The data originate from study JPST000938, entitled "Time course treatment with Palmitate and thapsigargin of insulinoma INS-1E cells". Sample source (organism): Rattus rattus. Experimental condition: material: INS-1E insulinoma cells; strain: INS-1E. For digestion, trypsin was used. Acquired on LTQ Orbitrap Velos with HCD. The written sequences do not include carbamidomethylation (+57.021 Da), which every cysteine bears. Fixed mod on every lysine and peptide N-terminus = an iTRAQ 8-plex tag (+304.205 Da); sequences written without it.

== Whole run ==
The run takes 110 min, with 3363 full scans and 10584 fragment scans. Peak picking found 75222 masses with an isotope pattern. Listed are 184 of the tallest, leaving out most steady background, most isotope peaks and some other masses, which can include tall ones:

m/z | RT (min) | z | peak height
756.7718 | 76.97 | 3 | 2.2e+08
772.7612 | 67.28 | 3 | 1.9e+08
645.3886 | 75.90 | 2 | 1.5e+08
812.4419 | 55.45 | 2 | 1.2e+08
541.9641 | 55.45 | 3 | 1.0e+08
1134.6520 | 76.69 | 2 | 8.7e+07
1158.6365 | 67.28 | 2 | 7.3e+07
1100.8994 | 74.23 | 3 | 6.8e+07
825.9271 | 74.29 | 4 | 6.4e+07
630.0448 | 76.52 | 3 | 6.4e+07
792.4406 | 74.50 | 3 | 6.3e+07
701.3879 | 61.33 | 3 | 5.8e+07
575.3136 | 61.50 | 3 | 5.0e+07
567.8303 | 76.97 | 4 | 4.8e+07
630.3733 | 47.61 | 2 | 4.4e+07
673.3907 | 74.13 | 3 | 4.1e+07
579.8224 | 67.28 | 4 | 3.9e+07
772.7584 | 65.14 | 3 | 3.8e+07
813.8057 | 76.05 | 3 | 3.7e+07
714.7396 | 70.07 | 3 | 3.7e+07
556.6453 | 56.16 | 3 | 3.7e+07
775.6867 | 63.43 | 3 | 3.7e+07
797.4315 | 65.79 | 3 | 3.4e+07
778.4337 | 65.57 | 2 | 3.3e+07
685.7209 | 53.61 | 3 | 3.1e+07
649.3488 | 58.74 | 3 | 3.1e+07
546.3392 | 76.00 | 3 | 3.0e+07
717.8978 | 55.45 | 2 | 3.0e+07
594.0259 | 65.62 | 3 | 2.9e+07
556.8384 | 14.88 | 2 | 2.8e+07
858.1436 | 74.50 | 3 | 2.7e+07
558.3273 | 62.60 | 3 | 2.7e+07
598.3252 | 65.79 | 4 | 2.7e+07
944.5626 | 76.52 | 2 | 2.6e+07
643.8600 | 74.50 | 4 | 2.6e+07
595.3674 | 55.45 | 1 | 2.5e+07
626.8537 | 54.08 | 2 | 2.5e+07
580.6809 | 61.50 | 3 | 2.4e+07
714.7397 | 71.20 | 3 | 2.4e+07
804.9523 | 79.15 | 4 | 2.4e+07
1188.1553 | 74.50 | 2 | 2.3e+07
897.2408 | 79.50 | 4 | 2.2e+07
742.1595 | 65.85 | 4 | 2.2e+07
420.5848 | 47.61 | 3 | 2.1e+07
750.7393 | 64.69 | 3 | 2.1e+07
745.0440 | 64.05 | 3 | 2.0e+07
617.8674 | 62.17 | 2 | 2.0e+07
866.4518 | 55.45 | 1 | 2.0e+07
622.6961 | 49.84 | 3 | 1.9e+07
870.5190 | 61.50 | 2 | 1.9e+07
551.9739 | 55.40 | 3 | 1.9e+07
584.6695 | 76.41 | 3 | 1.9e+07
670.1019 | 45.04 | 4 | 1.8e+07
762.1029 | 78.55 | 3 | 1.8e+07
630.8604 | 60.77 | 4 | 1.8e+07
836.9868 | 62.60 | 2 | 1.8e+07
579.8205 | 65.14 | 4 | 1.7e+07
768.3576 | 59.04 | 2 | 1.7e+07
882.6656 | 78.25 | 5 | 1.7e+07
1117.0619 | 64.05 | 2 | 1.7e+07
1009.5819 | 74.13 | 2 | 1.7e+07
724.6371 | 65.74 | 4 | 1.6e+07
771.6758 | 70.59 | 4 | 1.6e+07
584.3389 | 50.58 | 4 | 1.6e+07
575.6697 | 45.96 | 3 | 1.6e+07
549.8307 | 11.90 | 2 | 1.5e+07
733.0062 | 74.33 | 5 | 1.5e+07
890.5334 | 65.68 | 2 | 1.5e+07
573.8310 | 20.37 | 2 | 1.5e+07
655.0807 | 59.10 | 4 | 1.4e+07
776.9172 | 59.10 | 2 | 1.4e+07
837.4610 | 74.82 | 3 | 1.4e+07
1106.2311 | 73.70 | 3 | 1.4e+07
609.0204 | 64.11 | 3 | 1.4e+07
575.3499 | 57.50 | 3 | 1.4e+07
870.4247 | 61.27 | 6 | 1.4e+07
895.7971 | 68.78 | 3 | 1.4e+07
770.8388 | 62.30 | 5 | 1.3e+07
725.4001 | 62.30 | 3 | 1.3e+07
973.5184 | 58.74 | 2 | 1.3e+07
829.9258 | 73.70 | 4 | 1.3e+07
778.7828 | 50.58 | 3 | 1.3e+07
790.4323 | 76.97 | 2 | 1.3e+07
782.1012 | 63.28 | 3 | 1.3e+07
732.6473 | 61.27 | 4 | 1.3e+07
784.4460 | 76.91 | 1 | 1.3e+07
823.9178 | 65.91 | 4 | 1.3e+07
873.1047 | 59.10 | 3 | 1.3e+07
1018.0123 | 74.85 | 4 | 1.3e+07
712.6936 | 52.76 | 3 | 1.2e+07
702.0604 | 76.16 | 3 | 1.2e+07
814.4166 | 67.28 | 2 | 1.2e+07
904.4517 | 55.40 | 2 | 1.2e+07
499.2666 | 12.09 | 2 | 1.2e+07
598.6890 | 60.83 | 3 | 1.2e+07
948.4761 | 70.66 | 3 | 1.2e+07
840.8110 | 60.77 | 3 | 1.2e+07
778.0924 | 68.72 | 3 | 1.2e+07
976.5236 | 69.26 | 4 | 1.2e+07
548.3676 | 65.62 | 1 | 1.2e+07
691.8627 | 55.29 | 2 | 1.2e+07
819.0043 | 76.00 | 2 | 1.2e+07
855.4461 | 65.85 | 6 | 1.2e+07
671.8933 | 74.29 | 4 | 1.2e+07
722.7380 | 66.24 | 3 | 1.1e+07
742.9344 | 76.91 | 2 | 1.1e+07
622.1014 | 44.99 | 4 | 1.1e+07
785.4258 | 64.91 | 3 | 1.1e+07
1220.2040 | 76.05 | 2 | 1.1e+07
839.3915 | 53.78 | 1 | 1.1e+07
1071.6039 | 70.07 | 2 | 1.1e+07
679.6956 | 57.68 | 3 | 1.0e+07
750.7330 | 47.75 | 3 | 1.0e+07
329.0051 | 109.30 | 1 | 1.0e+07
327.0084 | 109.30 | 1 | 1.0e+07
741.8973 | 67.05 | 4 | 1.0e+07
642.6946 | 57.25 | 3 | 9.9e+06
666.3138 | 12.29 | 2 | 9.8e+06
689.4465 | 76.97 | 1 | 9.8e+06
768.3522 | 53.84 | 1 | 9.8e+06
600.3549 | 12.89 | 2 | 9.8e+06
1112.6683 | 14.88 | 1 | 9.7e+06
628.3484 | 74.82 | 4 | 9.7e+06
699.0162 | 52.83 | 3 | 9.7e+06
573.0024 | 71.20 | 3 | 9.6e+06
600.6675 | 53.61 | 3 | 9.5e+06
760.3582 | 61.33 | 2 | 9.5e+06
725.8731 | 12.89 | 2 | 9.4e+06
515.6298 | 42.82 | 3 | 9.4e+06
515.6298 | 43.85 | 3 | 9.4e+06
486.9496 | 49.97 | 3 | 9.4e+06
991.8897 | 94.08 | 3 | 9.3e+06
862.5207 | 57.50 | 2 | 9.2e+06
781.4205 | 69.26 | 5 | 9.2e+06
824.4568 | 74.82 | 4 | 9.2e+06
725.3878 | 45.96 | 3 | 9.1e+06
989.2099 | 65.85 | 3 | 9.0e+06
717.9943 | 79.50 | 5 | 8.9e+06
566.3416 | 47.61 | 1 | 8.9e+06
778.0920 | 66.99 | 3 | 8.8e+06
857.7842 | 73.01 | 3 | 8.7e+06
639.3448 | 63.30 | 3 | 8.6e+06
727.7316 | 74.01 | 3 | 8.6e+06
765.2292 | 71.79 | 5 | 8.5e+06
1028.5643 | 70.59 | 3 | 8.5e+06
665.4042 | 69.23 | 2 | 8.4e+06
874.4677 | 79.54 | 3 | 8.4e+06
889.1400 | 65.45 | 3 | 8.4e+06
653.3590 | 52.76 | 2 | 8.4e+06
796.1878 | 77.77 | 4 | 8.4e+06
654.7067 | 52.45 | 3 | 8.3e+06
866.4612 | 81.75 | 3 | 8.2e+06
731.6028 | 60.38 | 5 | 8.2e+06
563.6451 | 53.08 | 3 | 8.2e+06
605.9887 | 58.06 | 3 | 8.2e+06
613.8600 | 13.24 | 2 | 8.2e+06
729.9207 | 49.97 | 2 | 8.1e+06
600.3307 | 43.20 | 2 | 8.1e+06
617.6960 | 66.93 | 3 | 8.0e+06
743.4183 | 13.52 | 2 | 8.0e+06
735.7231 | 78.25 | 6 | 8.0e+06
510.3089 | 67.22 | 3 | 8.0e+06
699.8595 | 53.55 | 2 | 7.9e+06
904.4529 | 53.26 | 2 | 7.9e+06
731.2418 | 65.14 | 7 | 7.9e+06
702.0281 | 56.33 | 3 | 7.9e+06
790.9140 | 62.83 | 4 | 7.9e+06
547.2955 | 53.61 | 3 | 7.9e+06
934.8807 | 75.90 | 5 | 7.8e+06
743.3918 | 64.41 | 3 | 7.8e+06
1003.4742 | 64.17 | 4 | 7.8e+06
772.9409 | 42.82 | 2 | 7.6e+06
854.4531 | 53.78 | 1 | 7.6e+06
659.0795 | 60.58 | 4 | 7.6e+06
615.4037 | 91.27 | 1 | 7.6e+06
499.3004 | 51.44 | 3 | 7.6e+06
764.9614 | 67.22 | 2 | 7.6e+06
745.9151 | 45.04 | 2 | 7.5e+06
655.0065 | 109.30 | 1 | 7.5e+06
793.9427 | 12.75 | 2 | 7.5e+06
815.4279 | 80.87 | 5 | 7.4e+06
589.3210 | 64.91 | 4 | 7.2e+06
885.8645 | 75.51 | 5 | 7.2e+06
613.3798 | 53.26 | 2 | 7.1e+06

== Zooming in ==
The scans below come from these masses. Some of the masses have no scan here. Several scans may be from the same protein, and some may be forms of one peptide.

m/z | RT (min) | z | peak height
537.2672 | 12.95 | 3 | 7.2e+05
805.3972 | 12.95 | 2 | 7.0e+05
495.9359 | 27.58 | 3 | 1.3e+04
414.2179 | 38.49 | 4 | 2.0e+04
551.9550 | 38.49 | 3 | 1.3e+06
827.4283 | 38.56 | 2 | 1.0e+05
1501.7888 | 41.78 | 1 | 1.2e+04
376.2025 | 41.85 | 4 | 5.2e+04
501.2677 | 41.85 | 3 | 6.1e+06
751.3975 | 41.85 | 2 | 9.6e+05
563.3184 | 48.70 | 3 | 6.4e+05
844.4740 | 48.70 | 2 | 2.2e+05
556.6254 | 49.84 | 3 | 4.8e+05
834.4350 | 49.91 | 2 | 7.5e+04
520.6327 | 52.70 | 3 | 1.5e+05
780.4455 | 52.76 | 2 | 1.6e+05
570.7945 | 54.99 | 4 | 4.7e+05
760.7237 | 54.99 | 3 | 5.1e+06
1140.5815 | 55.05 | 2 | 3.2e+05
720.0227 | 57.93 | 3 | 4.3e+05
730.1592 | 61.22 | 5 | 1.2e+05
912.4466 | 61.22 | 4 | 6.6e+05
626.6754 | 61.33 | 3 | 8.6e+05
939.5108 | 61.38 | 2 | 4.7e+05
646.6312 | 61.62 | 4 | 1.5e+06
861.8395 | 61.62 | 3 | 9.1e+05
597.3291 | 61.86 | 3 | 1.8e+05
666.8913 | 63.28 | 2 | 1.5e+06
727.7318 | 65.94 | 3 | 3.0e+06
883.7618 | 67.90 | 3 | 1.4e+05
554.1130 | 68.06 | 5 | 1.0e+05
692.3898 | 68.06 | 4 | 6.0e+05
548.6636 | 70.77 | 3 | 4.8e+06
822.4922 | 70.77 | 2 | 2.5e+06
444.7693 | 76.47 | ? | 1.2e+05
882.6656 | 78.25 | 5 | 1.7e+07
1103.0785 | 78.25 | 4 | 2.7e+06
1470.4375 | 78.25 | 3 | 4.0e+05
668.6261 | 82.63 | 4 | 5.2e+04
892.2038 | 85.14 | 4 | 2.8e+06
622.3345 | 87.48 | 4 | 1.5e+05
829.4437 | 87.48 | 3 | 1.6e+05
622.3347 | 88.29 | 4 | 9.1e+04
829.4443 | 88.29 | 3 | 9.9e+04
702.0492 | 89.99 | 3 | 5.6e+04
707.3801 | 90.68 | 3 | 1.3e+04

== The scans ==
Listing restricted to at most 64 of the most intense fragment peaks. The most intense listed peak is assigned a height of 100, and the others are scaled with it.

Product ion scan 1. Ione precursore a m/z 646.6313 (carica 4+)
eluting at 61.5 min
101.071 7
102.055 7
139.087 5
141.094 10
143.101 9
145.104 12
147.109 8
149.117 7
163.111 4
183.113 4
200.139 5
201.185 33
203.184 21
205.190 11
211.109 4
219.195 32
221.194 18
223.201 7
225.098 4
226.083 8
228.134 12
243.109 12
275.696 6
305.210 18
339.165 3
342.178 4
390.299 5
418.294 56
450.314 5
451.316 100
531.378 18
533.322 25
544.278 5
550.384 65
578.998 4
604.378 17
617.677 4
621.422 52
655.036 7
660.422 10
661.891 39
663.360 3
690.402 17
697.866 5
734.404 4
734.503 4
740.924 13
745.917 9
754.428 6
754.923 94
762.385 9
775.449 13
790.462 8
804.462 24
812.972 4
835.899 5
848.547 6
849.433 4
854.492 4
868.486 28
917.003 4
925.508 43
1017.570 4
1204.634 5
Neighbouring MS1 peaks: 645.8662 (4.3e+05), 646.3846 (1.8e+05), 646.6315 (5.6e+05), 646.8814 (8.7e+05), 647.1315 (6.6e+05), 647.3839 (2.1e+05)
Rank 1: LLEDKN[Deamidated]GEVQNLAVK
Reliability: confident
Protein: Cullin-associated NEDD8-dissociated protein 1 (Cand1, P97536, Rattus norvegicus)
Interpreted peaks:
y1 451.316
b8++ 754.923
y2 550.384
b1 418.294
y3 621.422
b11++ 925.508
b6++ 661.891
b10++ 868.486
b9++ 804.462
tag ion 305.210
b2 531.378
b7++ 690.402
b5++ 604.378
b4 775.449
internal VQ 228.134
internal QN 243.109
b3 660.422
b8-H2O++ 745.917
internal LEDK 790.462
immonium Q 101.071
immonium E 102.055
y5 848.547
y2++ 275.696
internal VQ-CO 200.139
a1 390.299
y4 734.503
internal KN[Deamidated]GE 734.404
b13++ 1017.570
internal VQN 342.178
internal DKN[Deamidated] 663.360

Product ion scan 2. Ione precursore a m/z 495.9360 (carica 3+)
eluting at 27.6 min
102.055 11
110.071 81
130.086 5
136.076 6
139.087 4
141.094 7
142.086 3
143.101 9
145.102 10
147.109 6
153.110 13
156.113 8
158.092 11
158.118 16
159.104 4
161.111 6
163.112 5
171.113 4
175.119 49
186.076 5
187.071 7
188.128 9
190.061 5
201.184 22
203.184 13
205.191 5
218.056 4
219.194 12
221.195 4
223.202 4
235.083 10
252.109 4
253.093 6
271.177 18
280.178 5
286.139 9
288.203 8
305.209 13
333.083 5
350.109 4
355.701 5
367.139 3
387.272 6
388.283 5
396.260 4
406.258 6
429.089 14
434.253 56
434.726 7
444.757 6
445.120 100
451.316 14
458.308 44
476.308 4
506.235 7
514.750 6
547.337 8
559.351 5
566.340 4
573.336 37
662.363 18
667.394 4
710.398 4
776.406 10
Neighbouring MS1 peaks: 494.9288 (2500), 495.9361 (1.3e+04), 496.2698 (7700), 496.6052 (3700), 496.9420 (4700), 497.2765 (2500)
Rank 1: EIDNHDAVLR
Reliability: confident
Protein: Beta-galactoside alpha-2,6-sialyltransferase 1 (St6gal1, P13721, Rattus norvegicus)
Interpreted peaks:
immonium H 110.071
b1 434.253
y1 175.119
y4 458.308
y5 573.336
y2-NH3 271.177
b3 662.363
tag ion 305.209
immonium E 102.055
y1-NH3 158.092
b4 776.406
internal DAV 286.139
b2 547.337
y2 288.203
b6-NH3++ 506.235
internal DA 187.071
b6++ 514.750
a1 406.258
y3 387.272
internal HD 253.093
y6++ 355.701
internal NH 252.109
internal AV 171.113
y6 710.398
internal DNH 367.139

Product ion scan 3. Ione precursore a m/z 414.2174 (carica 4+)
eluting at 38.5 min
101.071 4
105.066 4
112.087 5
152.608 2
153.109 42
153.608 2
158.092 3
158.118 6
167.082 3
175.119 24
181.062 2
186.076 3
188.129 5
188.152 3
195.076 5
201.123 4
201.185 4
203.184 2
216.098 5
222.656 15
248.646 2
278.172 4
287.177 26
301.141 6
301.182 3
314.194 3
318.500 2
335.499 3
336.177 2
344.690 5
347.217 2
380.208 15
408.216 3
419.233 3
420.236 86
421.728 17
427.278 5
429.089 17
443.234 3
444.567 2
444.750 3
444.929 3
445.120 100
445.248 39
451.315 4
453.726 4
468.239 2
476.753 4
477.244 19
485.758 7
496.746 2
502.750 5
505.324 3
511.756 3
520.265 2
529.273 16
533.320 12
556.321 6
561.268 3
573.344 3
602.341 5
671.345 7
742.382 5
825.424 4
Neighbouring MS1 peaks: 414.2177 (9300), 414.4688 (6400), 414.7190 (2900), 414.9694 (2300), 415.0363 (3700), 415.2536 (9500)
Rank 1: DLSQM[Oxidation]ADELRR
Reliability: confident
Protein: N-terminal amino-acid N(alpha)-acetyltransferase NatA (Txnl4a, A0A0G2K7P4, Rattus norvegicus)
Interpreted peaks:
b1 420.236
y4++ 287.177
y1 175.119
y7-CH4SO++ 421.728
y9-CH4SO++ 529.273
y3++ 222.656
y6++ 380.208
b2 533.320
y5-NH3 671.345
y4-NH3 556.321
y6-NH3 742.382
y3-NH3 427.278
y5++ 344.690
b3-H2O 602.341
immonium R-NH3 112.087
y4-H2O++ 278.172
y7++ 453.726
immonium Q 101.071
a2 505.324
y4 573.344
y2-NH3 314.194
y9++ 561.268
y1-NH3 158.092
y5-NH3++ 336.177

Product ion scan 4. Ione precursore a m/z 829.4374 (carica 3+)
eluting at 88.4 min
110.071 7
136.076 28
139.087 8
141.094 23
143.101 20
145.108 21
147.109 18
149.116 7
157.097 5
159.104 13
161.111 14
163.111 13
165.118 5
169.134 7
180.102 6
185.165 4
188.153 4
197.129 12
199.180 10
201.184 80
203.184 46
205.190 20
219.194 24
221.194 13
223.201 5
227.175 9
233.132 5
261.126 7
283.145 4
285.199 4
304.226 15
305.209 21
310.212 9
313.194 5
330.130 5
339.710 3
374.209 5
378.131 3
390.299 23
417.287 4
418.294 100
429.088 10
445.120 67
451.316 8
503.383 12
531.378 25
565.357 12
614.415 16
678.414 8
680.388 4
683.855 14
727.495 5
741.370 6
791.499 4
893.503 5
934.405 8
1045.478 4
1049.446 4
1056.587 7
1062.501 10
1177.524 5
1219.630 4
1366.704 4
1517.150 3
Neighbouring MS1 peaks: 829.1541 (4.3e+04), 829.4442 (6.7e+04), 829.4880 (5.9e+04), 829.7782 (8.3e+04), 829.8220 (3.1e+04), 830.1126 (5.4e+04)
Rank 1: LIM[Oxidation]LVDDFYYGRDGGK
Reliability: probable
Protein: Pogo transposable element derived with ZNF domain (Pogz, A0ABK0LDR4, Rattus norvegicus)
Interpreted peaks:
b1 418.294
immonium Y 136.076
b2 531.378
a1 390.299
tag ion 305.209
b3-CH4SO 614.415
y9++ 683.855
y3 565.357
a2 503.383
b3 678.414
y1 451.316
y7 1056.587
y10++ 741.370
y6 893.503
internal IM[Oxidation]L 374.209
internal VDD 330.130
b4-CH4SO 727.495
y4 680.388
y8 1219.630
y9 1366.704
b4 791.499
internal DDF 378.131

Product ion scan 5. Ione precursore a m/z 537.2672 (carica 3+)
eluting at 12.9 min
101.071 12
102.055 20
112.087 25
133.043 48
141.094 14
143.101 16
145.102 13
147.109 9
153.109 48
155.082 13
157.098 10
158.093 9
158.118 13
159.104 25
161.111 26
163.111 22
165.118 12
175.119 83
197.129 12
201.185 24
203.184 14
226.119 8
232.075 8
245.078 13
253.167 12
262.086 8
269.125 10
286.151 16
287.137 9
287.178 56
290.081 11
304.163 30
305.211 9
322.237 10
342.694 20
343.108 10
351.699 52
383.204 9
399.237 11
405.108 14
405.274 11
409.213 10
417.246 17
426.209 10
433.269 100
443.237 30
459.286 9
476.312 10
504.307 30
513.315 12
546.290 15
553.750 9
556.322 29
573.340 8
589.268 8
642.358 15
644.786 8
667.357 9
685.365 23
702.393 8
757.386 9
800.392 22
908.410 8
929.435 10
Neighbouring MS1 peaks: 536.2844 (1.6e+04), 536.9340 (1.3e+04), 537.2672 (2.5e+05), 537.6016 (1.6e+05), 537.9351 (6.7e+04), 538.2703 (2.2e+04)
Rank 1: QACEDELRER
Reliability: confident
Protein: E3 ubiquitin-protein ligase BRE1B (Rnf40, Q8CJB9, Rattus norvegicus)
Interpreted peaks:
b1 433.269
y1 175.119
y4++ 287.178
y5++ 351.699
immonium C(cam) 133.043
y3-NH3 443.237
b2 504.307
y2 304.163
y4-NH3 556.322
immonium R-NH3 112.087
y5-NH3 685.365
y6-NH3 800.392
immonium E 102.055
y5-H2O++ 342.694
y2-H2O 286.151
internal CED 405.108
internal ED 245.078
immonium Q 101.071
internal ELR 399.237
a1 405.274
internal CE 290.081
y6++ 409.213
y7-NH3 929.435
a2 476.312
tag ion 305.211
y1-NH3 158.093
y2-NH3 287.137
y8++ 553.750
y5 702.393
internal CE-CO 262.086
b5 908.410
internal AC 232.075
y9++ 589.268

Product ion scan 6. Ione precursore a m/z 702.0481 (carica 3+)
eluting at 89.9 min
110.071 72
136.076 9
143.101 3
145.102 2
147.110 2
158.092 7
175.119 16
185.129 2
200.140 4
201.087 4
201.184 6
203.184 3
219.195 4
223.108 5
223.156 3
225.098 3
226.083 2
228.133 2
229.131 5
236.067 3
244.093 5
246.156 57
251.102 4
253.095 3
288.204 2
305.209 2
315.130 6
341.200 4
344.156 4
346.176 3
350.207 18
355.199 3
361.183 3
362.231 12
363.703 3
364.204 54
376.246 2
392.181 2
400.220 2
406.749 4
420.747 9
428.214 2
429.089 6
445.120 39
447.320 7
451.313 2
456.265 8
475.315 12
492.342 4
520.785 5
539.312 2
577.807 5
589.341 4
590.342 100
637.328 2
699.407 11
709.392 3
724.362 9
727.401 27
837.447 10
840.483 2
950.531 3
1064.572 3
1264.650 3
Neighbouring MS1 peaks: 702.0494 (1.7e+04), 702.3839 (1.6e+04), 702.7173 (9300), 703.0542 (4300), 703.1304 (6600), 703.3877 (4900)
Rank 1: GLDHIAENILSYLDAR
Reliability: confident
Protein: Beta-transducin repeat containing E3 ubiquitin protein ligase (Btrc, A0A8I6G2R1, Rattus norvegicus)
Interpreted peaks:
b3 590.342
immonium H 110.071
y2 246.156
b4++ 364.204
b4 727.401
y1 175.119
b2 475.315
b1 362.231
a4 699.407
y7 837.447
b5++ 420.747
y6 724.362
immonium Y 136.076
b6++ 456.265
y1-NH3 158.092
a2 447.320
internal AEN 315.130
b8++ 577.807
internal EN 244.093
b7++ 520.785
y2-NH3 229.131
internal SY-CO 223.108
internal NI-CO 200.140
internal AE 201.087
internal SY 251.102
y3-NH3 344.156
internal DH-CO 225.098
y9 1064.572
y8 950.531
y11 1264.650
y3 361.183
b4-H2O++ 355.199
b4-H2O 709.392
internal DH 253.095
internal IAEN 428.214
internal IA 185.129
internal EN-H2O 226.083
tag ion 305.209
y5 637.328
b5 840.483
internal NI 228.133
internal YLD 392.181

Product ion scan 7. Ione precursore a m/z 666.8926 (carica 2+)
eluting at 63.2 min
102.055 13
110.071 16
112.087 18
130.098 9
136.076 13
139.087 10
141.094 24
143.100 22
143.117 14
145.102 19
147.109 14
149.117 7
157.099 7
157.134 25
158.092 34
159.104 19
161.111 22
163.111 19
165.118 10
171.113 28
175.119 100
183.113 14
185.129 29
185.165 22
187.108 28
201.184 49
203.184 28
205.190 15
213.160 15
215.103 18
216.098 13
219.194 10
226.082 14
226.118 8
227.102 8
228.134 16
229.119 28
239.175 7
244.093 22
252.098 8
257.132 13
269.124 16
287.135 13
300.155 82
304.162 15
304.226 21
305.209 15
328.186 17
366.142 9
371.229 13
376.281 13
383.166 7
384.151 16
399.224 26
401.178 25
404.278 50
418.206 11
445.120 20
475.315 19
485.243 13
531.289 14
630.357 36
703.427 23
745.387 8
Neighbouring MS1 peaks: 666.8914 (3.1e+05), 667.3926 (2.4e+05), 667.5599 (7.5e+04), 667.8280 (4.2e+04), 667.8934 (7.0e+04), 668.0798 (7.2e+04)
Rank 1: VALDVLNER
Reliability: confident
Protein: PWWP domain-containing DNA repair factor 3A (Pwwp3a, B1H224, Rattus norvegicus)
Interpreted peaks:
y1 175.119
internal ALD 300.155
b1 404.278
y5 630.357
y1-NH3 158.092
internal ALDV 399.224
y3-NH3 401.178
b4 703.427
b2 475.315
immonium R-NH3 112.087
internal LDV 328.186
y2 304.162
tag ion 305.209
y4 531.289
y2-NH3 287.135
immonium E 102.055
a1 376.281
y3 418.206
y6 745.387

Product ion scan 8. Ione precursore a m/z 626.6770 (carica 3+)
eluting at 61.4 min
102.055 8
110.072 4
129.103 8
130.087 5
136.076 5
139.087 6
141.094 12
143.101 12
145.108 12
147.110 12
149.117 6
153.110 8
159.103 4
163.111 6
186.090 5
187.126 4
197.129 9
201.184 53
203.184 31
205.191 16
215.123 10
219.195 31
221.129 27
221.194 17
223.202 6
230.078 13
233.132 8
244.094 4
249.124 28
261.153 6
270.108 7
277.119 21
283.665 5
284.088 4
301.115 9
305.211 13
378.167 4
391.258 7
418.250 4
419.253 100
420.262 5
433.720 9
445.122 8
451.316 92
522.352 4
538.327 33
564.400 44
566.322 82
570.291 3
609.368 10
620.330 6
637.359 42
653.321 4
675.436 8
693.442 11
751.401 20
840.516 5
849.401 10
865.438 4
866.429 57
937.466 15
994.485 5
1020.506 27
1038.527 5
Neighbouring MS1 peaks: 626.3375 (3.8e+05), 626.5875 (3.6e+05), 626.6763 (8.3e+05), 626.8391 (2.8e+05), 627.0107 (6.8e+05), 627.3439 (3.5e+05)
Rank 1: NFANDATFEIK
Reliability: confident
Protein: Pyruvate dehydrogenase E1 component subunit alpha, somatic form, mitochondrial (Pdha1, P26284, Rattus norvegicus)
Interpreted peaks:
b1 419.253
y1 451.316
b2 566.322
b5 866.429
y2 564.400
b3 637.359
a2 538.327
internal TF 249.124
internal TF-CO 221.129
b7-H2O 1020.506
internal FE 277.119
b4 751.401
b6 937.466
internal ND 230.078
tag ion 305.211
y3 693.442
b5-NH3 849.401
a3 609.368
internal AND 301.115
y3-H2O 675.436
immonium E 102.055
a1 391.258
b3-NH3 620.330
y4 840.516
internal AN 186.090
b1 M+1 420.262
internal TFE 378.167

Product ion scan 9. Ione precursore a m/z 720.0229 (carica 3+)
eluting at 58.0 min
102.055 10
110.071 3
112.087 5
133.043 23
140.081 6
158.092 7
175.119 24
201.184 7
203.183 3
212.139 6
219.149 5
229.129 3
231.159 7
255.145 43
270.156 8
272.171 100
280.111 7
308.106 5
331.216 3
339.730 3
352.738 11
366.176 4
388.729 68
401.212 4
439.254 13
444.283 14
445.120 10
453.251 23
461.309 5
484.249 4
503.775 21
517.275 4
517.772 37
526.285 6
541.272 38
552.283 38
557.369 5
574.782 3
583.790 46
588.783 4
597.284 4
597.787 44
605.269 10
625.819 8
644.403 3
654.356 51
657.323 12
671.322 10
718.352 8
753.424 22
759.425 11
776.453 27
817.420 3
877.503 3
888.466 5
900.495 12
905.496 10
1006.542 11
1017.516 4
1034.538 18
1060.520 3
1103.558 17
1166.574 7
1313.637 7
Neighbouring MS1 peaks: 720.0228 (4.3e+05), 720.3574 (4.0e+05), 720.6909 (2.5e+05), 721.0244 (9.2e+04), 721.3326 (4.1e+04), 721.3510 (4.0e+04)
Rank 1: RISDEECFVLGM[Oxidation]EPR
Reliability: confident
Protein: DNA-directed RNA polymerase subunit (Polr2a, D4A5A6, Rattus norvegicus)
Interpreted peaks:
y2 272.171
b4++ 388.729
y6-CH4SO 654.356
b7++ 597.787
y2-NH3 255.145
y5-CH4SO 541.272
b6++ 517.772
b4 776.453
y1 175.119
immonium C(cam) 133.043
b5++ 453.251
y7-CH4SO 753.424
b6 1034.538
y8-CH4SO 900.495
a6 1006.542
b4-NH3 759.425
y5 605.269
b8++ 671.322
b5 905.496
immonium E 102.055
y6 718.352
internal CF-CO 280.111
y1-NH3 158.092
b1++ 231.159
b2-NH3 557.369
immonium R-NH3 112.087
b1 461.309
internal CF 308.106
b5-NH3 888.466
y4-CH4SO 484.249
b7-H2O++ 588.783
y3 401.212
b6-NH3 1017.516
y9-CH4SO 1060.520
a5 877.503
b3-NH3 644.403
b3++ 331.216
y7 817.420

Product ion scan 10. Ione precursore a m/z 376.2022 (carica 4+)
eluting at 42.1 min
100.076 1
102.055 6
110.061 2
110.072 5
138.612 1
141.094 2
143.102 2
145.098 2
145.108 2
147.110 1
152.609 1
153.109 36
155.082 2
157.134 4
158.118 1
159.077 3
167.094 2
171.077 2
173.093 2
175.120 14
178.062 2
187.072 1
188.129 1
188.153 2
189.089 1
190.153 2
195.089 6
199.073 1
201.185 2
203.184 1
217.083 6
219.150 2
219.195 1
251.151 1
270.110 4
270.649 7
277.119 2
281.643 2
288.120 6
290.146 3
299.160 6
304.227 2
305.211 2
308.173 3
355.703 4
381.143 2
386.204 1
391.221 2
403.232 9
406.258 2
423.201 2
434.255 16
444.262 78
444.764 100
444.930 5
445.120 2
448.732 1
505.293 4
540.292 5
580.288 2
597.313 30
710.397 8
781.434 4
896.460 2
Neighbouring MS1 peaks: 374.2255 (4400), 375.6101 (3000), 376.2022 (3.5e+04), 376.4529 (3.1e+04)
Rank 1: EATDAIGHLDR
Reliability: confident
Protein: Interleukin enhancer-binding factor 3 (Ilf3, Q9JIL3, Rattus norvegicus)
Interpreted peaks:
y5 597.313
b1 434.255
y1 175.120
y3 403.232
y6 710.397
y4++ 270.649
y5++ 299.160
internal ATD 288.120
immonium E 102.055
y4 540.292
immonium H 110.072
y7 781.434
b2 505.293
y6++ 355.703
internal ATD-H2O 270.110
internal IGH 308.173
y2 290.146
tag ion 305.211
y8 896.460
internal GHLD 423.201
y5-NH3 580.288
a1 406.258
y7++ 391.221
y3-NH3 386.204
y8++ 448.732

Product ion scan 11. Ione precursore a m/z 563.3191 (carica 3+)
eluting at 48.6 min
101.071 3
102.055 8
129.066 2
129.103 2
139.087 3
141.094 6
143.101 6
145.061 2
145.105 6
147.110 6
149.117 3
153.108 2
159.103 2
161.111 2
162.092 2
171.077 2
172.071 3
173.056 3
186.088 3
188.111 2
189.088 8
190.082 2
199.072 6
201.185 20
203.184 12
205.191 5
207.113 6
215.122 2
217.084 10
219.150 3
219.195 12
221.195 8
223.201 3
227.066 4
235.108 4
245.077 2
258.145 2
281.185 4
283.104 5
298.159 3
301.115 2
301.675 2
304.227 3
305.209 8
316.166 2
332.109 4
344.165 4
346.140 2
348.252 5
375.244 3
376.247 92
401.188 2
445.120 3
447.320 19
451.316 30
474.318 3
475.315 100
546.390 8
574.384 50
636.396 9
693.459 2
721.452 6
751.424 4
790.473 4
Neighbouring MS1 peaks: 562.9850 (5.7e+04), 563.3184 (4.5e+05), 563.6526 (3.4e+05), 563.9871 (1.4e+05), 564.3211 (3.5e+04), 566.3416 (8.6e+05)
Rank 1: AVVFSEDGQK
Reliability: confident
Protein: IK cytokine (Wdr55, A0A0H2UHX4, Rattus norvegicus)
Interpreted peaks:
b2 475.315
b1 376.247
b3 574.384
y1 451.316
a2 447.320
internal SE 217.084
y3 636.396
a3 546.390
tag ion 305.209
immonium E 102.055
internal SE-CO 189.088
b4 721.452
internal SE-H2O 199.072
internal FS-CO 207.113
a1 348.252
internal FS 235.108
y4 751.424
internal ED-H2O 227.066
internal SED 332.109
b5-H2O 790.473
internal DG 173.056
immonium Q 101.071
internal GQ 186.088
a4 693.459
internal DG-CO 145.061
internal DGQ 301.115
internal ED 245.077

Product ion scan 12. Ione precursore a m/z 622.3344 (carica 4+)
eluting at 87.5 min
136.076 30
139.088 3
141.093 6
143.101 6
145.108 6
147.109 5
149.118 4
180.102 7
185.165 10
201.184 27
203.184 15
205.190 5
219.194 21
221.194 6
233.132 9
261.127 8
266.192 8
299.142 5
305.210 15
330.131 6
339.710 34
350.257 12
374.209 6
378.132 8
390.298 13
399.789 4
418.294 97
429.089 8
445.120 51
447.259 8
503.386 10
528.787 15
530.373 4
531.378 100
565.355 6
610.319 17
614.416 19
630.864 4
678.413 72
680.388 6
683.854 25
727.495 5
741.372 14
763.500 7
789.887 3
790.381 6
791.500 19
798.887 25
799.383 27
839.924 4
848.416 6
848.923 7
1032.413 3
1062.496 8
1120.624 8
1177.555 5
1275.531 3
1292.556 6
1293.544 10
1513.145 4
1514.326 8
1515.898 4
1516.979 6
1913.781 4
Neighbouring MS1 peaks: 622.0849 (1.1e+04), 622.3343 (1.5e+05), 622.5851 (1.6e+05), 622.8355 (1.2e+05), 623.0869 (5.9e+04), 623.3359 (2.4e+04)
The same neutral mass as scan 4, at another charge. Recurring here: scan 4's b1, b2, b3, b4, y3, y4, y9++ and y10++.
Rank 1: LIM[Oxidation]LVDDFYYGRDGGK
Reliability: confident
Protein: Pogo transposable element derived with ZNF domain (Pogz, A0ABK0LDR4, Rattus norvegicus)
Interpreted peaks:
b2 531.378
b1 418.294
b3 678.413
immonium Y 136.076
y11++ M+1 799.383
y11++ 798.887
y9++ 683.854
b4 791.500
b3-CH4SO 614.416
y8++ 610.319
y7++ 528.787
tag ion 305.210
y10++ 741.372
a1 390.298
a2 503.386
internal IM[Oxidation]-CO 233.132
internal IM[Oxidation] 261.127
internal DDF 378.132
b7 1120.624
y6++ 447.259
y12++ M+1 848.923
a4 763.500
y11-NH3++ 790.381
y3 565.355
y4 680.388
internal VDD 330.131
y12++ 848.416
internal IM[Oxidation]L 374.209
b4-CH4SO 727.495
y11-H2O++ 789.887

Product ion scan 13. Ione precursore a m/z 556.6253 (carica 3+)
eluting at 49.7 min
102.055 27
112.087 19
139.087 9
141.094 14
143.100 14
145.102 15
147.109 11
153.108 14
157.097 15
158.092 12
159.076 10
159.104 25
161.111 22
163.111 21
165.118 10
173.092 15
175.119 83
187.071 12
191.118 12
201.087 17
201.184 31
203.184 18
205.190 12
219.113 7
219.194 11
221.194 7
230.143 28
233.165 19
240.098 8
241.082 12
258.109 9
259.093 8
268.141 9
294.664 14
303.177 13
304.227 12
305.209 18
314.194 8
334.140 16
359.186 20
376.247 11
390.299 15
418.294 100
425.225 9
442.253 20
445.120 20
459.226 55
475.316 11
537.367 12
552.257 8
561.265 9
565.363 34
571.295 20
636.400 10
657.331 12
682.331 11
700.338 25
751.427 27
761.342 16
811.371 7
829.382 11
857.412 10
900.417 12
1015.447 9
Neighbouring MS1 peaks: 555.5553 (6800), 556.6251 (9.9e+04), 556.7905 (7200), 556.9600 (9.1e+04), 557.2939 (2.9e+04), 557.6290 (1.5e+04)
Rank 1: LFADAEEEQRR
Reliability: confident
Protein: Vesicle-fusing ATPase (Nsf, Q9QUL6, Rattus norvegicus)
Interpreted peaks:
b1 418.294
y1 175.119
y7++ 459.226
b2 565.363
y3++ 230.143
immonium E 102.055
b4 751.427
y5-NH3 700.338
y4-NH3 571.295
y3-NH3 442.253
y5++ 359.186
immonium R-NH3 112.087
tag ion 305.209
internal AE 201.087
internal FAD 334.140
a1 390.299
internal AE-CO 173.092
y4++ 294.664
y7-NH3 900.417
internal EE-H2O 241.082
internal AD 187.071
y1-NH3 158.092
internal FA-CO 191.118
a2 537.367
y6-NH3 829.382
b3 636.400
internal AD-CO 159.076
internal EQ 258.109
y8-NH3 1015.447
internal EQ-H2O 240.098
y2-NH3 314.194
y9++ 552.257
internal EE 259.093
internal FA 219.113

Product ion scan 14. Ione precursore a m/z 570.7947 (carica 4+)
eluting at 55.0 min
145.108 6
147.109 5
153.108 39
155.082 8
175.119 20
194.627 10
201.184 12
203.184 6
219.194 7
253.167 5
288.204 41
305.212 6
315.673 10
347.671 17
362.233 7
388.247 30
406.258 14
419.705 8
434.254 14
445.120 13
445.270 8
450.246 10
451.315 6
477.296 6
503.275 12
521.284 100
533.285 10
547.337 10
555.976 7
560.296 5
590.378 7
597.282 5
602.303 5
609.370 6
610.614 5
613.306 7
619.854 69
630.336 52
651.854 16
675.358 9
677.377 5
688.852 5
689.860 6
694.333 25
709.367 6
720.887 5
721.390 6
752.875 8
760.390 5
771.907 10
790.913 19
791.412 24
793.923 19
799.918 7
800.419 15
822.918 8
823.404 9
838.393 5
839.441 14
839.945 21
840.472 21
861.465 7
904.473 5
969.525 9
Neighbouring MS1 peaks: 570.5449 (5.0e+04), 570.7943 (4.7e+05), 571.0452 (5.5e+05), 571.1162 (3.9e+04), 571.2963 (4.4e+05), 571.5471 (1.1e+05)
Rank 1: TDPGTSDLREPLPM[Oxidation]QFR
Reliability: confident
Protein: E3 ubiquitin-protein ligase BRE1B (Rnf40, Q8CJB9, Rattus norvegicus)
Interpreted peaks:
b2 521.284
y10-CH4SO++ 619.854
y5-CH4SO 630.336
y5 694.333
y7-CH4SO 840.472
y1 175.119
b12++ 793.923
y5++ 347.671
y10++ 651.854
b1 406.258
b2-H2O 503.275
y4-CH4SO 533.285
y3 450.246
y5-CH4SO++ 315.673
y8-CH4SO 969.525
y14-NH3++ 823.404
b4 675.358
y12++ 752.875
y14-H2O++ 822.918
y11++ 709.367
y12-CH4SO++ M+1 721.390
tag ion 305.212
y7 904.473
b10++ 688.852
y4 597.282
y11-CH4SO++ 677.377
y12-CH4SO++ 720.887

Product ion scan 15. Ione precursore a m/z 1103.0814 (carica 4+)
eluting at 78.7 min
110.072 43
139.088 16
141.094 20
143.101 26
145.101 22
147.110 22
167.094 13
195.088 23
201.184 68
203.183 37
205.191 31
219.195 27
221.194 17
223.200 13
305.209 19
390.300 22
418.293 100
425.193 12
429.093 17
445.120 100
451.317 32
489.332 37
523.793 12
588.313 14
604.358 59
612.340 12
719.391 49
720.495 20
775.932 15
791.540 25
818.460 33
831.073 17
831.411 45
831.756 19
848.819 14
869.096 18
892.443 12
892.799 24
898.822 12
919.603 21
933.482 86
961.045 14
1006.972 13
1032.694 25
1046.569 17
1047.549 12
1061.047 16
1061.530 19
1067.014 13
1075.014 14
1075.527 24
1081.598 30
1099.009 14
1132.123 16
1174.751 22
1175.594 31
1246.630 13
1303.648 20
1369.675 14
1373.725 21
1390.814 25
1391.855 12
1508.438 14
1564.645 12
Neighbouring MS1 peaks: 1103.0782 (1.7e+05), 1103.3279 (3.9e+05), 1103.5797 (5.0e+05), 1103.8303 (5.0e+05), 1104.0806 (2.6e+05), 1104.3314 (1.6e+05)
Rank 1: LADDVDLEQVANETHGHVGADLAALCSEAALQAIRK
Reliability: confident
Protein: Transitional endoplasmic reticulum ATPase (Vcp, P46462, Rattus norvegicus)
Interpreted peaks:
b1 418.293
b6 933.482
b3 604.358
b4 719.391
b21+++ M+1 831.411
immonium H 110.072
b2 489.332
b5 818.460
y1 451.317
b8 1175.594
y18++ 1081.598
y10 1390.814
y6 1032.694
y4 791.540
b17++ M+1 1075.527
internal HG 195.088
y8 1174.751
a1 390.300
y5 919.603
y3 720.495
b9 1303.648
tag ion 305.209
b21+++ M+2 831.756
b21+++ 831.073
b7 1046.569
y11++ 775.932
b17++ 1075.014
internal HG-CO 167.094
b23+++ 892.443

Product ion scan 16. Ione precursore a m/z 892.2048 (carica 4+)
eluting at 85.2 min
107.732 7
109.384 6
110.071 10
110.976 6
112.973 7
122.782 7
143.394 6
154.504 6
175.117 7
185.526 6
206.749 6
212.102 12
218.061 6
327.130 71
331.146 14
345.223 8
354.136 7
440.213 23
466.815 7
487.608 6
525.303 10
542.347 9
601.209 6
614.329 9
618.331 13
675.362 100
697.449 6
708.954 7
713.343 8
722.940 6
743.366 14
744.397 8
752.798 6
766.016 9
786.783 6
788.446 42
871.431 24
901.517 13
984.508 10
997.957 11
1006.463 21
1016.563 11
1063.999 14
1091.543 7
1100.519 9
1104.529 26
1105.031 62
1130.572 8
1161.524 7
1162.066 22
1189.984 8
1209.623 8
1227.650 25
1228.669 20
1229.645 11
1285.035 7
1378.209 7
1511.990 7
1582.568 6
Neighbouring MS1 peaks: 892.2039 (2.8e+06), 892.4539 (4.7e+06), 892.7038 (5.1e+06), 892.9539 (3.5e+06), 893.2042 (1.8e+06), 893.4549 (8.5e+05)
Rank 1: none found

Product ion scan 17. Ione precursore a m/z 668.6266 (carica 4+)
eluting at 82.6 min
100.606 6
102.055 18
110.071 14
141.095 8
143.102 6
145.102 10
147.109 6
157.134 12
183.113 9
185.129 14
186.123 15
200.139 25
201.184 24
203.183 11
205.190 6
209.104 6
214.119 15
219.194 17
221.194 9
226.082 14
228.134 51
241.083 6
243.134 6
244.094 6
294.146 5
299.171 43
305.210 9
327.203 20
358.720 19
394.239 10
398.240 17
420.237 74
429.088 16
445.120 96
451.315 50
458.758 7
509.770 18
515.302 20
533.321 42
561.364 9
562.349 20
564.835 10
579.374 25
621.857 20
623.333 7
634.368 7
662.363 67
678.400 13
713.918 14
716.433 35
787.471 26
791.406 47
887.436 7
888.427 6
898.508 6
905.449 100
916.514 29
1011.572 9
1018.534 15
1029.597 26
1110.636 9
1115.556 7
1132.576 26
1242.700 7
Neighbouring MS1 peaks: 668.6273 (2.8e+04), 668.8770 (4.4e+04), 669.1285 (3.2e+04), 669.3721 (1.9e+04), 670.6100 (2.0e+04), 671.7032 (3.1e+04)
Rank 1: DLEENLNIAINVIEAHQK
Reliability: confident
Protein: Ataxin-10 (Atxn10, Q9ER24, Rattus norvegicus)
Interpreted peaks:
b5 905.449
b1 420.237
b3 662.363
internal NL 228.134
y1 451.315
b4 791.406
internal NIA 299.171
b2 533.321
y3 716.433
y5 916.514
y6 1029.597
b7 1132.576
y4 787.471
y2 579.374
internal NL-CO 200.139
y6++ 515.302
internal INV 327.203
y2-NH3 562.349
y8++ 621.857
y3++ 358.720
immonium E 102.055
internal AINV 398.240
internal NV 214.119
b6 1018.534
internal NV-CO 186.123
internal IA 185.129
immonium H 110.071
internal EN-H2O 226.082
y10++ 713.918
y9++ 678.400
internal IA-CO 157.134
y4++ 394.239
y7++ 564.835
y2-H2O 561.364
tag ion 305.210
a3 634.368
y8 1242.700
b5-H2O 887.436
b7-NH3 1115.556
y5++ 458.758
internal AH 209.104
b5-NH3 888.427
y5-H2O 898.508
internal LE 243.134
internal EN 244.094

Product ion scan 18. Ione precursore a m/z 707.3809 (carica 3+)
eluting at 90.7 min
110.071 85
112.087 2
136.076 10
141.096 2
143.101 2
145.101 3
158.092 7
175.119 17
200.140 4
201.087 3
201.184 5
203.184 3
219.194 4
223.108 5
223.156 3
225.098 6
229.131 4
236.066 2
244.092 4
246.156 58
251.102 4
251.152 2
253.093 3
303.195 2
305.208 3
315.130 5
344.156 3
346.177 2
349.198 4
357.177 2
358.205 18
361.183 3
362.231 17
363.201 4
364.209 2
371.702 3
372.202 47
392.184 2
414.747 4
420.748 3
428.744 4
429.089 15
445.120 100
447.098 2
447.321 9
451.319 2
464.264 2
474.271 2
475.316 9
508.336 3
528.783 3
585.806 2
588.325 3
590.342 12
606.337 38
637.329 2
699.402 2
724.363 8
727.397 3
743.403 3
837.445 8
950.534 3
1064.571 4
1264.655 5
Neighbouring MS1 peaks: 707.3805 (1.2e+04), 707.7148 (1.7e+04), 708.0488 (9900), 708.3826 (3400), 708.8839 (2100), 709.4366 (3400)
Against scan 6, this peptide measures about 16.00 Da heavier. The peaks in common include scan 6's y2, y3, y5, y6, y7, y8, y9 and y11. Shifted by that mass, divided by the ion's charge: that scan's b4 to 743.403, b4++ to 372.202, b5++ to 428.744, b6++ to 464.264, b7++ to 528.783.
Rank 1: GLDH[Oxidation]IAENILSYLDAR
Reliability: likely
Protein: Beta-transducin repeat containing E3 ubiquitin protein ligase (Btrc, A0A8I6G2R1, Rattus norvegicus), if the peptide is right
Interpreted peaks:
immonium H 110.071
y2 246.156
b4++ 372.202
y1 175.119
b1 362.231
b3 590.342
immonium Y 136.076
a2 447.321
b2 475.316
y6 724.363
y7 837.445
y1-NH3 158.092
y11 1264.655
internal SY-CO 223.108
internal AEN 315.130
internal SY 251.102
b5++ 428.744
y2-NH3 229.131
internal EN 244.092
y9 1064.571
b4-H2O++ 363.201
b7++ 528.783
internal AE 201.087
y3-NH3 344.156
y8 950.534
y3 361.183
tag ion 305.208
b4 743.403
y5 637.329
b8++ 585.806
b6++ 464.264
internal YLD 392.184
immonium R-NH3 112.087
internal ENI 357.177
y4 474.271

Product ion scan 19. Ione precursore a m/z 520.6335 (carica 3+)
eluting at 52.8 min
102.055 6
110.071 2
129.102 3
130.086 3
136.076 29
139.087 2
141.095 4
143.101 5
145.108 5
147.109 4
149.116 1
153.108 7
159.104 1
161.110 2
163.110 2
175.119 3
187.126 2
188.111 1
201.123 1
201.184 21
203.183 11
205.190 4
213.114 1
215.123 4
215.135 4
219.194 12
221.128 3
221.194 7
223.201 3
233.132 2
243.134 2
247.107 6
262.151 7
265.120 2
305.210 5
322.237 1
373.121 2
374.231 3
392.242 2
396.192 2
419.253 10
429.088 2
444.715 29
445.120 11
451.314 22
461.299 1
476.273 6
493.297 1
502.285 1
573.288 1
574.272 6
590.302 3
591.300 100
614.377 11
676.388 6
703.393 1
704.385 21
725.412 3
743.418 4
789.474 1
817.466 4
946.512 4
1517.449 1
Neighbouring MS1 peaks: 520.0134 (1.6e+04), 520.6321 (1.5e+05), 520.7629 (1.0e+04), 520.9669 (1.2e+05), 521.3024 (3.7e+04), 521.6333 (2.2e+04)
Rank 1: NGDILEYK
Reliability: confident
Protein: Talin 2 (Tln2, D3ZA84, Rattus norvegicus)
Interpreted peaks:
b3 591.300
immonium Y 136.076
y1 451.314
b4 704.385
y2 614.377
b1 419.253
b2 476.273
immonium E 102.055
b3-NH3 574.272
a4 676.388
tag ion 305.210
b5 817.466
b6 946.512
y3 743.418
internal LE-CO 215.135
y3-H2O 725.412
internal LE 243.134
a5 789.474
b3-H2O 573.288

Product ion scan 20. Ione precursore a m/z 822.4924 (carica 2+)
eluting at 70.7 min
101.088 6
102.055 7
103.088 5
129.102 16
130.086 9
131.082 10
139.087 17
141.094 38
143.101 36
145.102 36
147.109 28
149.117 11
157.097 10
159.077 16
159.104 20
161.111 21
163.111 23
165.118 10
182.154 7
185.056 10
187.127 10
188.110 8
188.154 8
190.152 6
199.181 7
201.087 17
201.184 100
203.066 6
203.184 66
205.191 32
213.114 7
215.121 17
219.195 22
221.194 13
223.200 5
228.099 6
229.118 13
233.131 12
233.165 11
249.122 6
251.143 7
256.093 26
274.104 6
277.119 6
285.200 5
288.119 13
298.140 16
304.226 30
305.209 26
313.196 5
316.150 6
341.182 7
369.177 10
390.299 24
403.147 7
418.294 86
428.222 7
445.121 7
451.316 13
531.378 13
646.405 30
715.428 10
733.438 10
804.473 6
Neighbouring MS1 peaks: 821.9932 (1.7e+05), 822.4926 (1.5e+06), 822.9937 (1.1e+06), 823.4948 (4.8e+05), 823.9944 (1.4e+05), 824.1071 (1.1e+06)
Rank 1: ILDSAEFIK
Reliability: confident
Protein: General transcription factor II-I (Gtf2i, Q5U2Y1, Rattus norvegicus)
Interpreted peaks:
b1 418.294
b3 646.405
tag ion 305.209
a1 390.299
y1 451.316
b2 531.378
b4 733.438
b4-H2O 715.428
immonium E 102.055
b5 804.473

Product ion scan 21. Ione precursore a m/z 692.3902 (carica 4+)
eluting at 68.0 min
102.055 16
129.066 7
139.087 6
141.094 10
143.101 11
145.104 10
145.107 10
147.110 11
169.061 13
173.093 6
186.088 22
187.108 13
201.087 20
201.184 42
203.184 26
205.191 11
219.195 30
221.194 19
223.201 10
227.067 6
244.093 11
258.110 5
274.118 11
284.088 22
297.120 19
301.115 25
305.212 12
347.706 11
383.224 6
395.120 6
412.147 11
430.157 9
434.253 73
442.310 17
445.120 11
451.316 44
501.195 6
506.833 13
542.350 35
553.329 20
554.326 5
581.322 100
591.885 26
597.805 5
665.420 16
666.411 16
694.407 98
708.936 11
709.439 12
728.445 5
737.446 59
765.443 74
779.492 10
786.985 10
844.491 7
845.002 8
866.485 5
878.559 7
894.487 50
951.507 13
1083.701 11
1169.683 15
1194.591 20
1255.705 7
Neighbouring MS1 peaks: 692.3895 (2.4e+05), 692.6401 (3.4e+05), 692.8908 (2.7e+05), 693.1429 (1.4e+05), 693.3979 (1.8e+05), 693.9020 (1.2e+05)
Rank 1: EFLAEGQDVGSFVAEKK
Reliability: confident
Protein: Eukaryotic translation initiation factor 4 gamma 1 (Eif4g1, D3ZU13, Rattus norvegicus)
Interpreted peaks:
b2 581.322
b3 694.407
b4 765.443
b1 434.253
y8++ 737.446
b5 894.487
y1 451.316
y4++ 542.350
y5++ 591.885
internal GQD 301.115
internal GQ 186.088
a2 553.329
internal AE 201.087
b8 1194.591
y2++ 442.310
y6++ 665.420
a3 666.411
immonium E 102.055
b6 951.507
y3++ 506.833
tag ion 305.212
y7++ M+1 709.439
y7++ 708.936
y4 1083.701
internal QD 244.093
y9++ 786.985
internal EGQD 430.157
y10++ M+1 845.002
y10++ 844.491
internal AE-CO 173.093
a2 M+1 554.326
a5 866.485
internal AEG 258.110
y8-H2O++ 728.445

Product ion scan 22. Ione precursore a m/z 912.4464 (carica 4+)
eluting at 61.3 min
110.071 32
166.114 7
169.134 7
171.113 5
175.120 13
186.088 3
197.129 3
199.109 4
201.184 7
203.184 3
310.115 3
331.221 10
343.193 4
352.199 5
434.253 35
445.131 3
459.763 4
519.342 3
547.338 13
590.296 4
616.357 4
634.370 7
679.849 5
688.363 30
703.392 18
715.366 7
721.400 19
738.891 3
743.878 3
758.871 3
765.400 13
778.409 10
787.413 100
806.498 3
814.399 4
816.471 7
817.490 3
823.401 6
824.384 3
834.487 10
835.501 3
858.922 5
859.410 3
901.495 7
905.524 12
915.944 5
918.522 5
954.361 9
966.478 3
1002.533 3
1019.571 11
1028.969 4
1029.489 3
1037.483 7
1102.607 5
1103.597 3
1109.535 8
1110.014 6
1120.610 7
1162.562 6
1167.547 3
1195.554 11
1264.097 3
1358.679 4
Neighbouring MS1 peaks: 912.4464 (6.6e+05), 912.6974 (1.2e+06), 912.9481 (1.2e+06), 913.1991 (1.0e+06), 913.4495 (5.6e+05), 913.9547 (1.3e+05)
Rank 1: EISSIANTHGDSEANQDPTPVCTPTFLERR
Reliability: confident
Protein: MKI67 FHA domain-interacting nucleolar phosphoprotein (Nifk, Q5RJM0, Rattus norvegicus)
Interpreted peaks:
y13++ 787.413
b1 434.253
immonium H 110.071
y11++ 688.363
b4 721.400
b4-H2O 703.392
y1 175.120
b2 547.338
b6 905.524
y21++ 1195.554
b7 1019.571
y2 331.221
b5 834.487
y13-H2O++ 778.409
y19++ 1109.535
b3 634.370
b8 1120.610
b17++ 1037.483
y7-NH3 901.495
b11++ 715.366
y2++ 166.114
internal PV-CO 169.134
b5-H2O 816.471
b13++ 823.401
y9-NH3 1162.562
b8-H2O 1102.607
y7 918.522
b15++ 915.944
y11-NH3++ 679.849
y5-NH3++ 352.199
internal PT-CO 171.113
b14++ 858.922
b17-NH3++ 1028.969
b3-H2O 616.357
b13-H2O++ 814.399
y11-NH3 1358.679
internal PT 199.109
y9++ 590.296
y7++ 459.763
b5 M+1 835.501
b14++ M+1 859.410
y22++ 1264.097
b8-NH3 1103.597
internal PV 197.129
a2 519.342
a5 806.498
y12++ 738.891
b7-NH3 1002.533
internal HGD 310.115
b12++ 758.871
internal AN 186.088

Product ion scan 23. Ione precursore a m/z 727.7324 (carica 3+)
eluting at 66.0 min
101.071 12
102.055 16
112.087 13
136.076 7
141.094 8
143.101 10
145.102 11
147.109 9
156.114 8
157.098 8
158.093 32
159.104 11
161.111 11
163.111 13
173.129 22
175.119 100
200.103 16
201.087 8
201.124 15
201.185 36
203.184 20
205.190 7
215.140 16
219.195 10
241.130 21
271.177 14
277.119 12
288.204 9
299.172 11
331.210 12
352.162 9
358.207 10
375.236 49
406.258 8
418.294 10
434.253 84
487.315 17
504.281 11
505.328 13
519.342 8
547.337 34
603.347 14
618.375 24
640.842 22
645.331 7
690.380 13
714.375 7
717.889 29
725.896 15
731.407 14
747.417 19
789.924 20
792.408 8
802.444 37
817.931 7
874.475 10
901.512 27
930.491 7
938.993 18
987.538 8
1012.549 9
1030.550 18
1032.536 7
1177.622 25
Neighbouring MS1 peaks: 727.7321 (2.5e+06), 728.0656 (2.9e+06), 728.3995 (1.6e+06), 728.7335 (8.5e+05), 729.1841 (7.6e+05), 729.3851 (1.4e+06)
Rank 1: EIAETRFEVAQVESLR
Reliability: confident
Protein: Nucleoprotein TPR (Tpr, F1MA98, Rattus norvegicus)
Interpreted peaks:
y1 175.119
b1 434.253
y3 375.236
y7 802.444
b2 547.337
y1-NH3 158.093
y12++ 717.889
y8 901.512
y10 1177.622
b3 618.375
b8++ 640.842
internal SL-CO 173.129
b11++ 789.924
b4 747.417
y9 1030.550
b14-NH3++ 938.993
immonium E 102.055
internal AQ 200.103
b10++ 725.896
internal SL 201.124
y2-NH3 271.177
y6 731.407
y5 603.347
b9++ 690.380
immonium R-NH3 112.087
internal FE 277.119
immonium Q 101.071
y4 504.281
internal VAQ 299.172
y15++ 874.475
y3-NH3 358.207
y2 288.204
y9-H2O 1012.549
internal AE 201.087
a2 519.342
a1 406.258
b6-NH3 987.538
y14++ 817.931
y6-NH3 714.375

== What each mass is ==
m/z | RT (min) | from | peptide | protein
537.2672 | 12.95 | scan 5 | QACEDELRER | Rnf40
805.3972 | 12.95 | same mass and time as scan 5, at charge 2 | QACEDELRER | Rnf40
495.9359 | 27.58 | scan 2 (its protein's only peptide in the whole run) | EIDNHDAVLR | St6gal1 (rests on one peptide)
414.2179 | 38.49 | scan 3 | DLSQM[Oxidation]ADELRR | Txnl4a
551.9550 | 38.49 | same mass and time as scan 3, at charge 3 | DLSQM[Oxidation]ADELRR | Txnl4a
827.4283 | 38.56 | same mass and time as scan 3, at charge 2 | DLSQM[Oxidation]ADELRR | Txnl4a
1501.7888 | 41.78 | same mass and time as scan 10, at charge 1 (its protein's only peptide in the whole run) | EATDAIGHLDR | Ilf3 (rests on one peptide)
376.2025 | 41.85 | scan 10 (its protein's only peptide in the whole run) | EATDAIGHLDR | Ilf3 (rests on one peptide)
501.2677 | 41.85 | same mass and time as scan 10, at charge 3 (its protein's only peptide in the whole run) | EATDAIGHLDR | Ilf3 (rests on one peptide)
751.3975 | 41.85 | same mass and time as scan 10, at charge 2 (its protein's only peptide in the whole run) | EATDAIGHLDR | Ilf3 (rests on one peptide)
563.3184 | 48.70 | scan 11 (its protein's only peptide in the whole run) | AVVFSEDGQK | Wdr55 (rests on one peptide)
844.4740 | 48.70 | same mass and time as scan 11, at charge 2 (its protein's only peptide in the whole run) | AVVFSEDGQK | Wdr55 (rests on one peptide)
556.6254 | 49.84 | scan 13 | LFADAEEEQRR | Nsf
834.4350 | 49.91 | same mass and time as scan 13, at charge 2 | LFADAEEEQRR | Nsf
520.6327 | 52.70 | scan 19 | NGDILEYK | Tln2
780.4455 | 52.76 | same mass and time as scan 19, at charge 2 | NGDILEYK | Tln2
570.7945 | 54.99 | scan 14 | TDPGTSDLREPLPM[Oxidation]QFR | Rnf40
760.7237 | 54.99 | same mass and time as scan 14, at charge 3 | TDPGTSDLREPLPM[Oxidation]QFR | Rnf40
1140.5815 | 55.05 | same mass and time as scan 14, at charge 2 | TDPGTSDLREPLPM[Oxidation]QFR | Rnf40
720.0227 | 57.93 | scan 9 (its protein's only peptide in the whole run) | RISDEECFVLGM[Oxidation]EPR | Polr2a (rests on one peptide)
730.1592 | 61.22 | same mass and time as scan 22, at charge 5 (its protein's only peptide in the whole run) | EISSIANTHGDSEANQDPTPVCTPTFLERR | Nifk (rests on one peptide)
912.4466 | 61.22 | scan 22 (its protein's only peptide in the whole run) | EISSIANTHGDSEANQDPTPVCTPTFLERR | Nifk (rests on one peptide)
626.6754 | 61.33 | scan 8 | NFANDATFEIK | Pdha1
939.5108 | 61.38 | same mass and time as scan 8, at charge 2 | NFANDATFEIK | Pdha1
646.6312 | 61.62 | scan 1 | LLEDKN[Deamidated]GEVQNLAVK | Cand1
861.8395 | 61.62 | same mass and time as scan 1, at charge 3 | LLEDKN[Deamidated]GEVQNLAVK | Cand1
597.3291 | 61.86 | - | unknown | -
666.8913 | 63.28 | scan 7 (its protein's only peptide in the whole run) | VALDVLNER | Pwwp3a (rests on one peptide)
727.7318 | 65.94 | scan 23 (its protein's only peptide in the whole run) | EIAETRFEVAQVESLR | Tpr (rests on one peptide)
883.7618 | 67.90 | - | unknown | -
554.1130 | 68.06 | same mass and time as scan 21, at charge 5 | EFLAEGQDVGSFVAEKK | Eif4g1
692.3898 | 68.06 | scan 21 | EFLAEGQDVGSFVAEKK | Eif4g1
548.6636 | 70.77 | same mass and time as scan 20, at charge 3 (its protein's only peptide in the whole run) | ILDSAEFIK | Gtf2i (rests on one peptide)
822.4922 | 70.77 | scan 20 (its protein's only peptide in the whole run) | ILDSAEFIK | Gtf2i (rests on one peptide)
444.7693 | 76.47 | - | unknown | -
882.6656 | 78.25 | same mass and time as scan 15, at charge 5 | LADDVDLEQVANETHGHVGADLAALCSEAALQAIRK | Vcp
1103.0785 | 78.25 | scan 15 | LADDVDLEQVANETHGHVGADLAALCSEAALQAIRK | Vcp
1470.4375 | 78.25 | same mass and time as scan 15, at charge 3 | LADDVDLEQVANETHGHVGADLAALCSEAALQAIRK | Vcp
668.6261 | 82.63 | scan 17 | DLEENLNIAINVIEAHQK | Atxn10
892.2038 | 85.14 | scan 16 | unknown | -
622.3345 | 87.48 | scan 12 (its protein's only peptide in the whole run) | LIM[Oxidation]LVDDFYYGRDGGK | Pogz (rests on one peptide)
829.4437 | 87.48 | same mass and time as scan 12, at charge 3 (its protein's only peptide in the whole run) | LIM[Oxidation]LVDDFYYGRDGGK | Pogz (rests on one peptide)
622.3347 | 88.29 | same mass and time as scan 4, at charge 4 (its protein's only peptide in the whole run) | LIM[Oxidation]LVDDFYYGRDGGK | Pogz (rests on one peptide)
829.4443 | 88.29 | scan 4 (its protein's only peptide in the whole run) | LIM[Oxidation]LVDDFYYGRDGGK | Pogz (rests on one peptide)
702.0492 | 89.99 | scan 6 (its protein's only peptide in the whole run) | GLDHIAENILSYLDAR | Btrc (rests on one peptide)
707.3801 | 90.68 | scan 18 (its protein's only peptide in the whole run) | GLDH[Oxidation]IAENILSYLDAR (uncertain) | Btrc, if the peptide is right (rests on one peptide)

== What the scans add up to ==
- Scans 5 and 14: 2 peptides of E3 ubiquitin-protein ligase BRE1B (Rnf40, Q8CJB9, Rattus norvegicus). These scans cover residues 67-76 and 140-156 of its 1002 residues.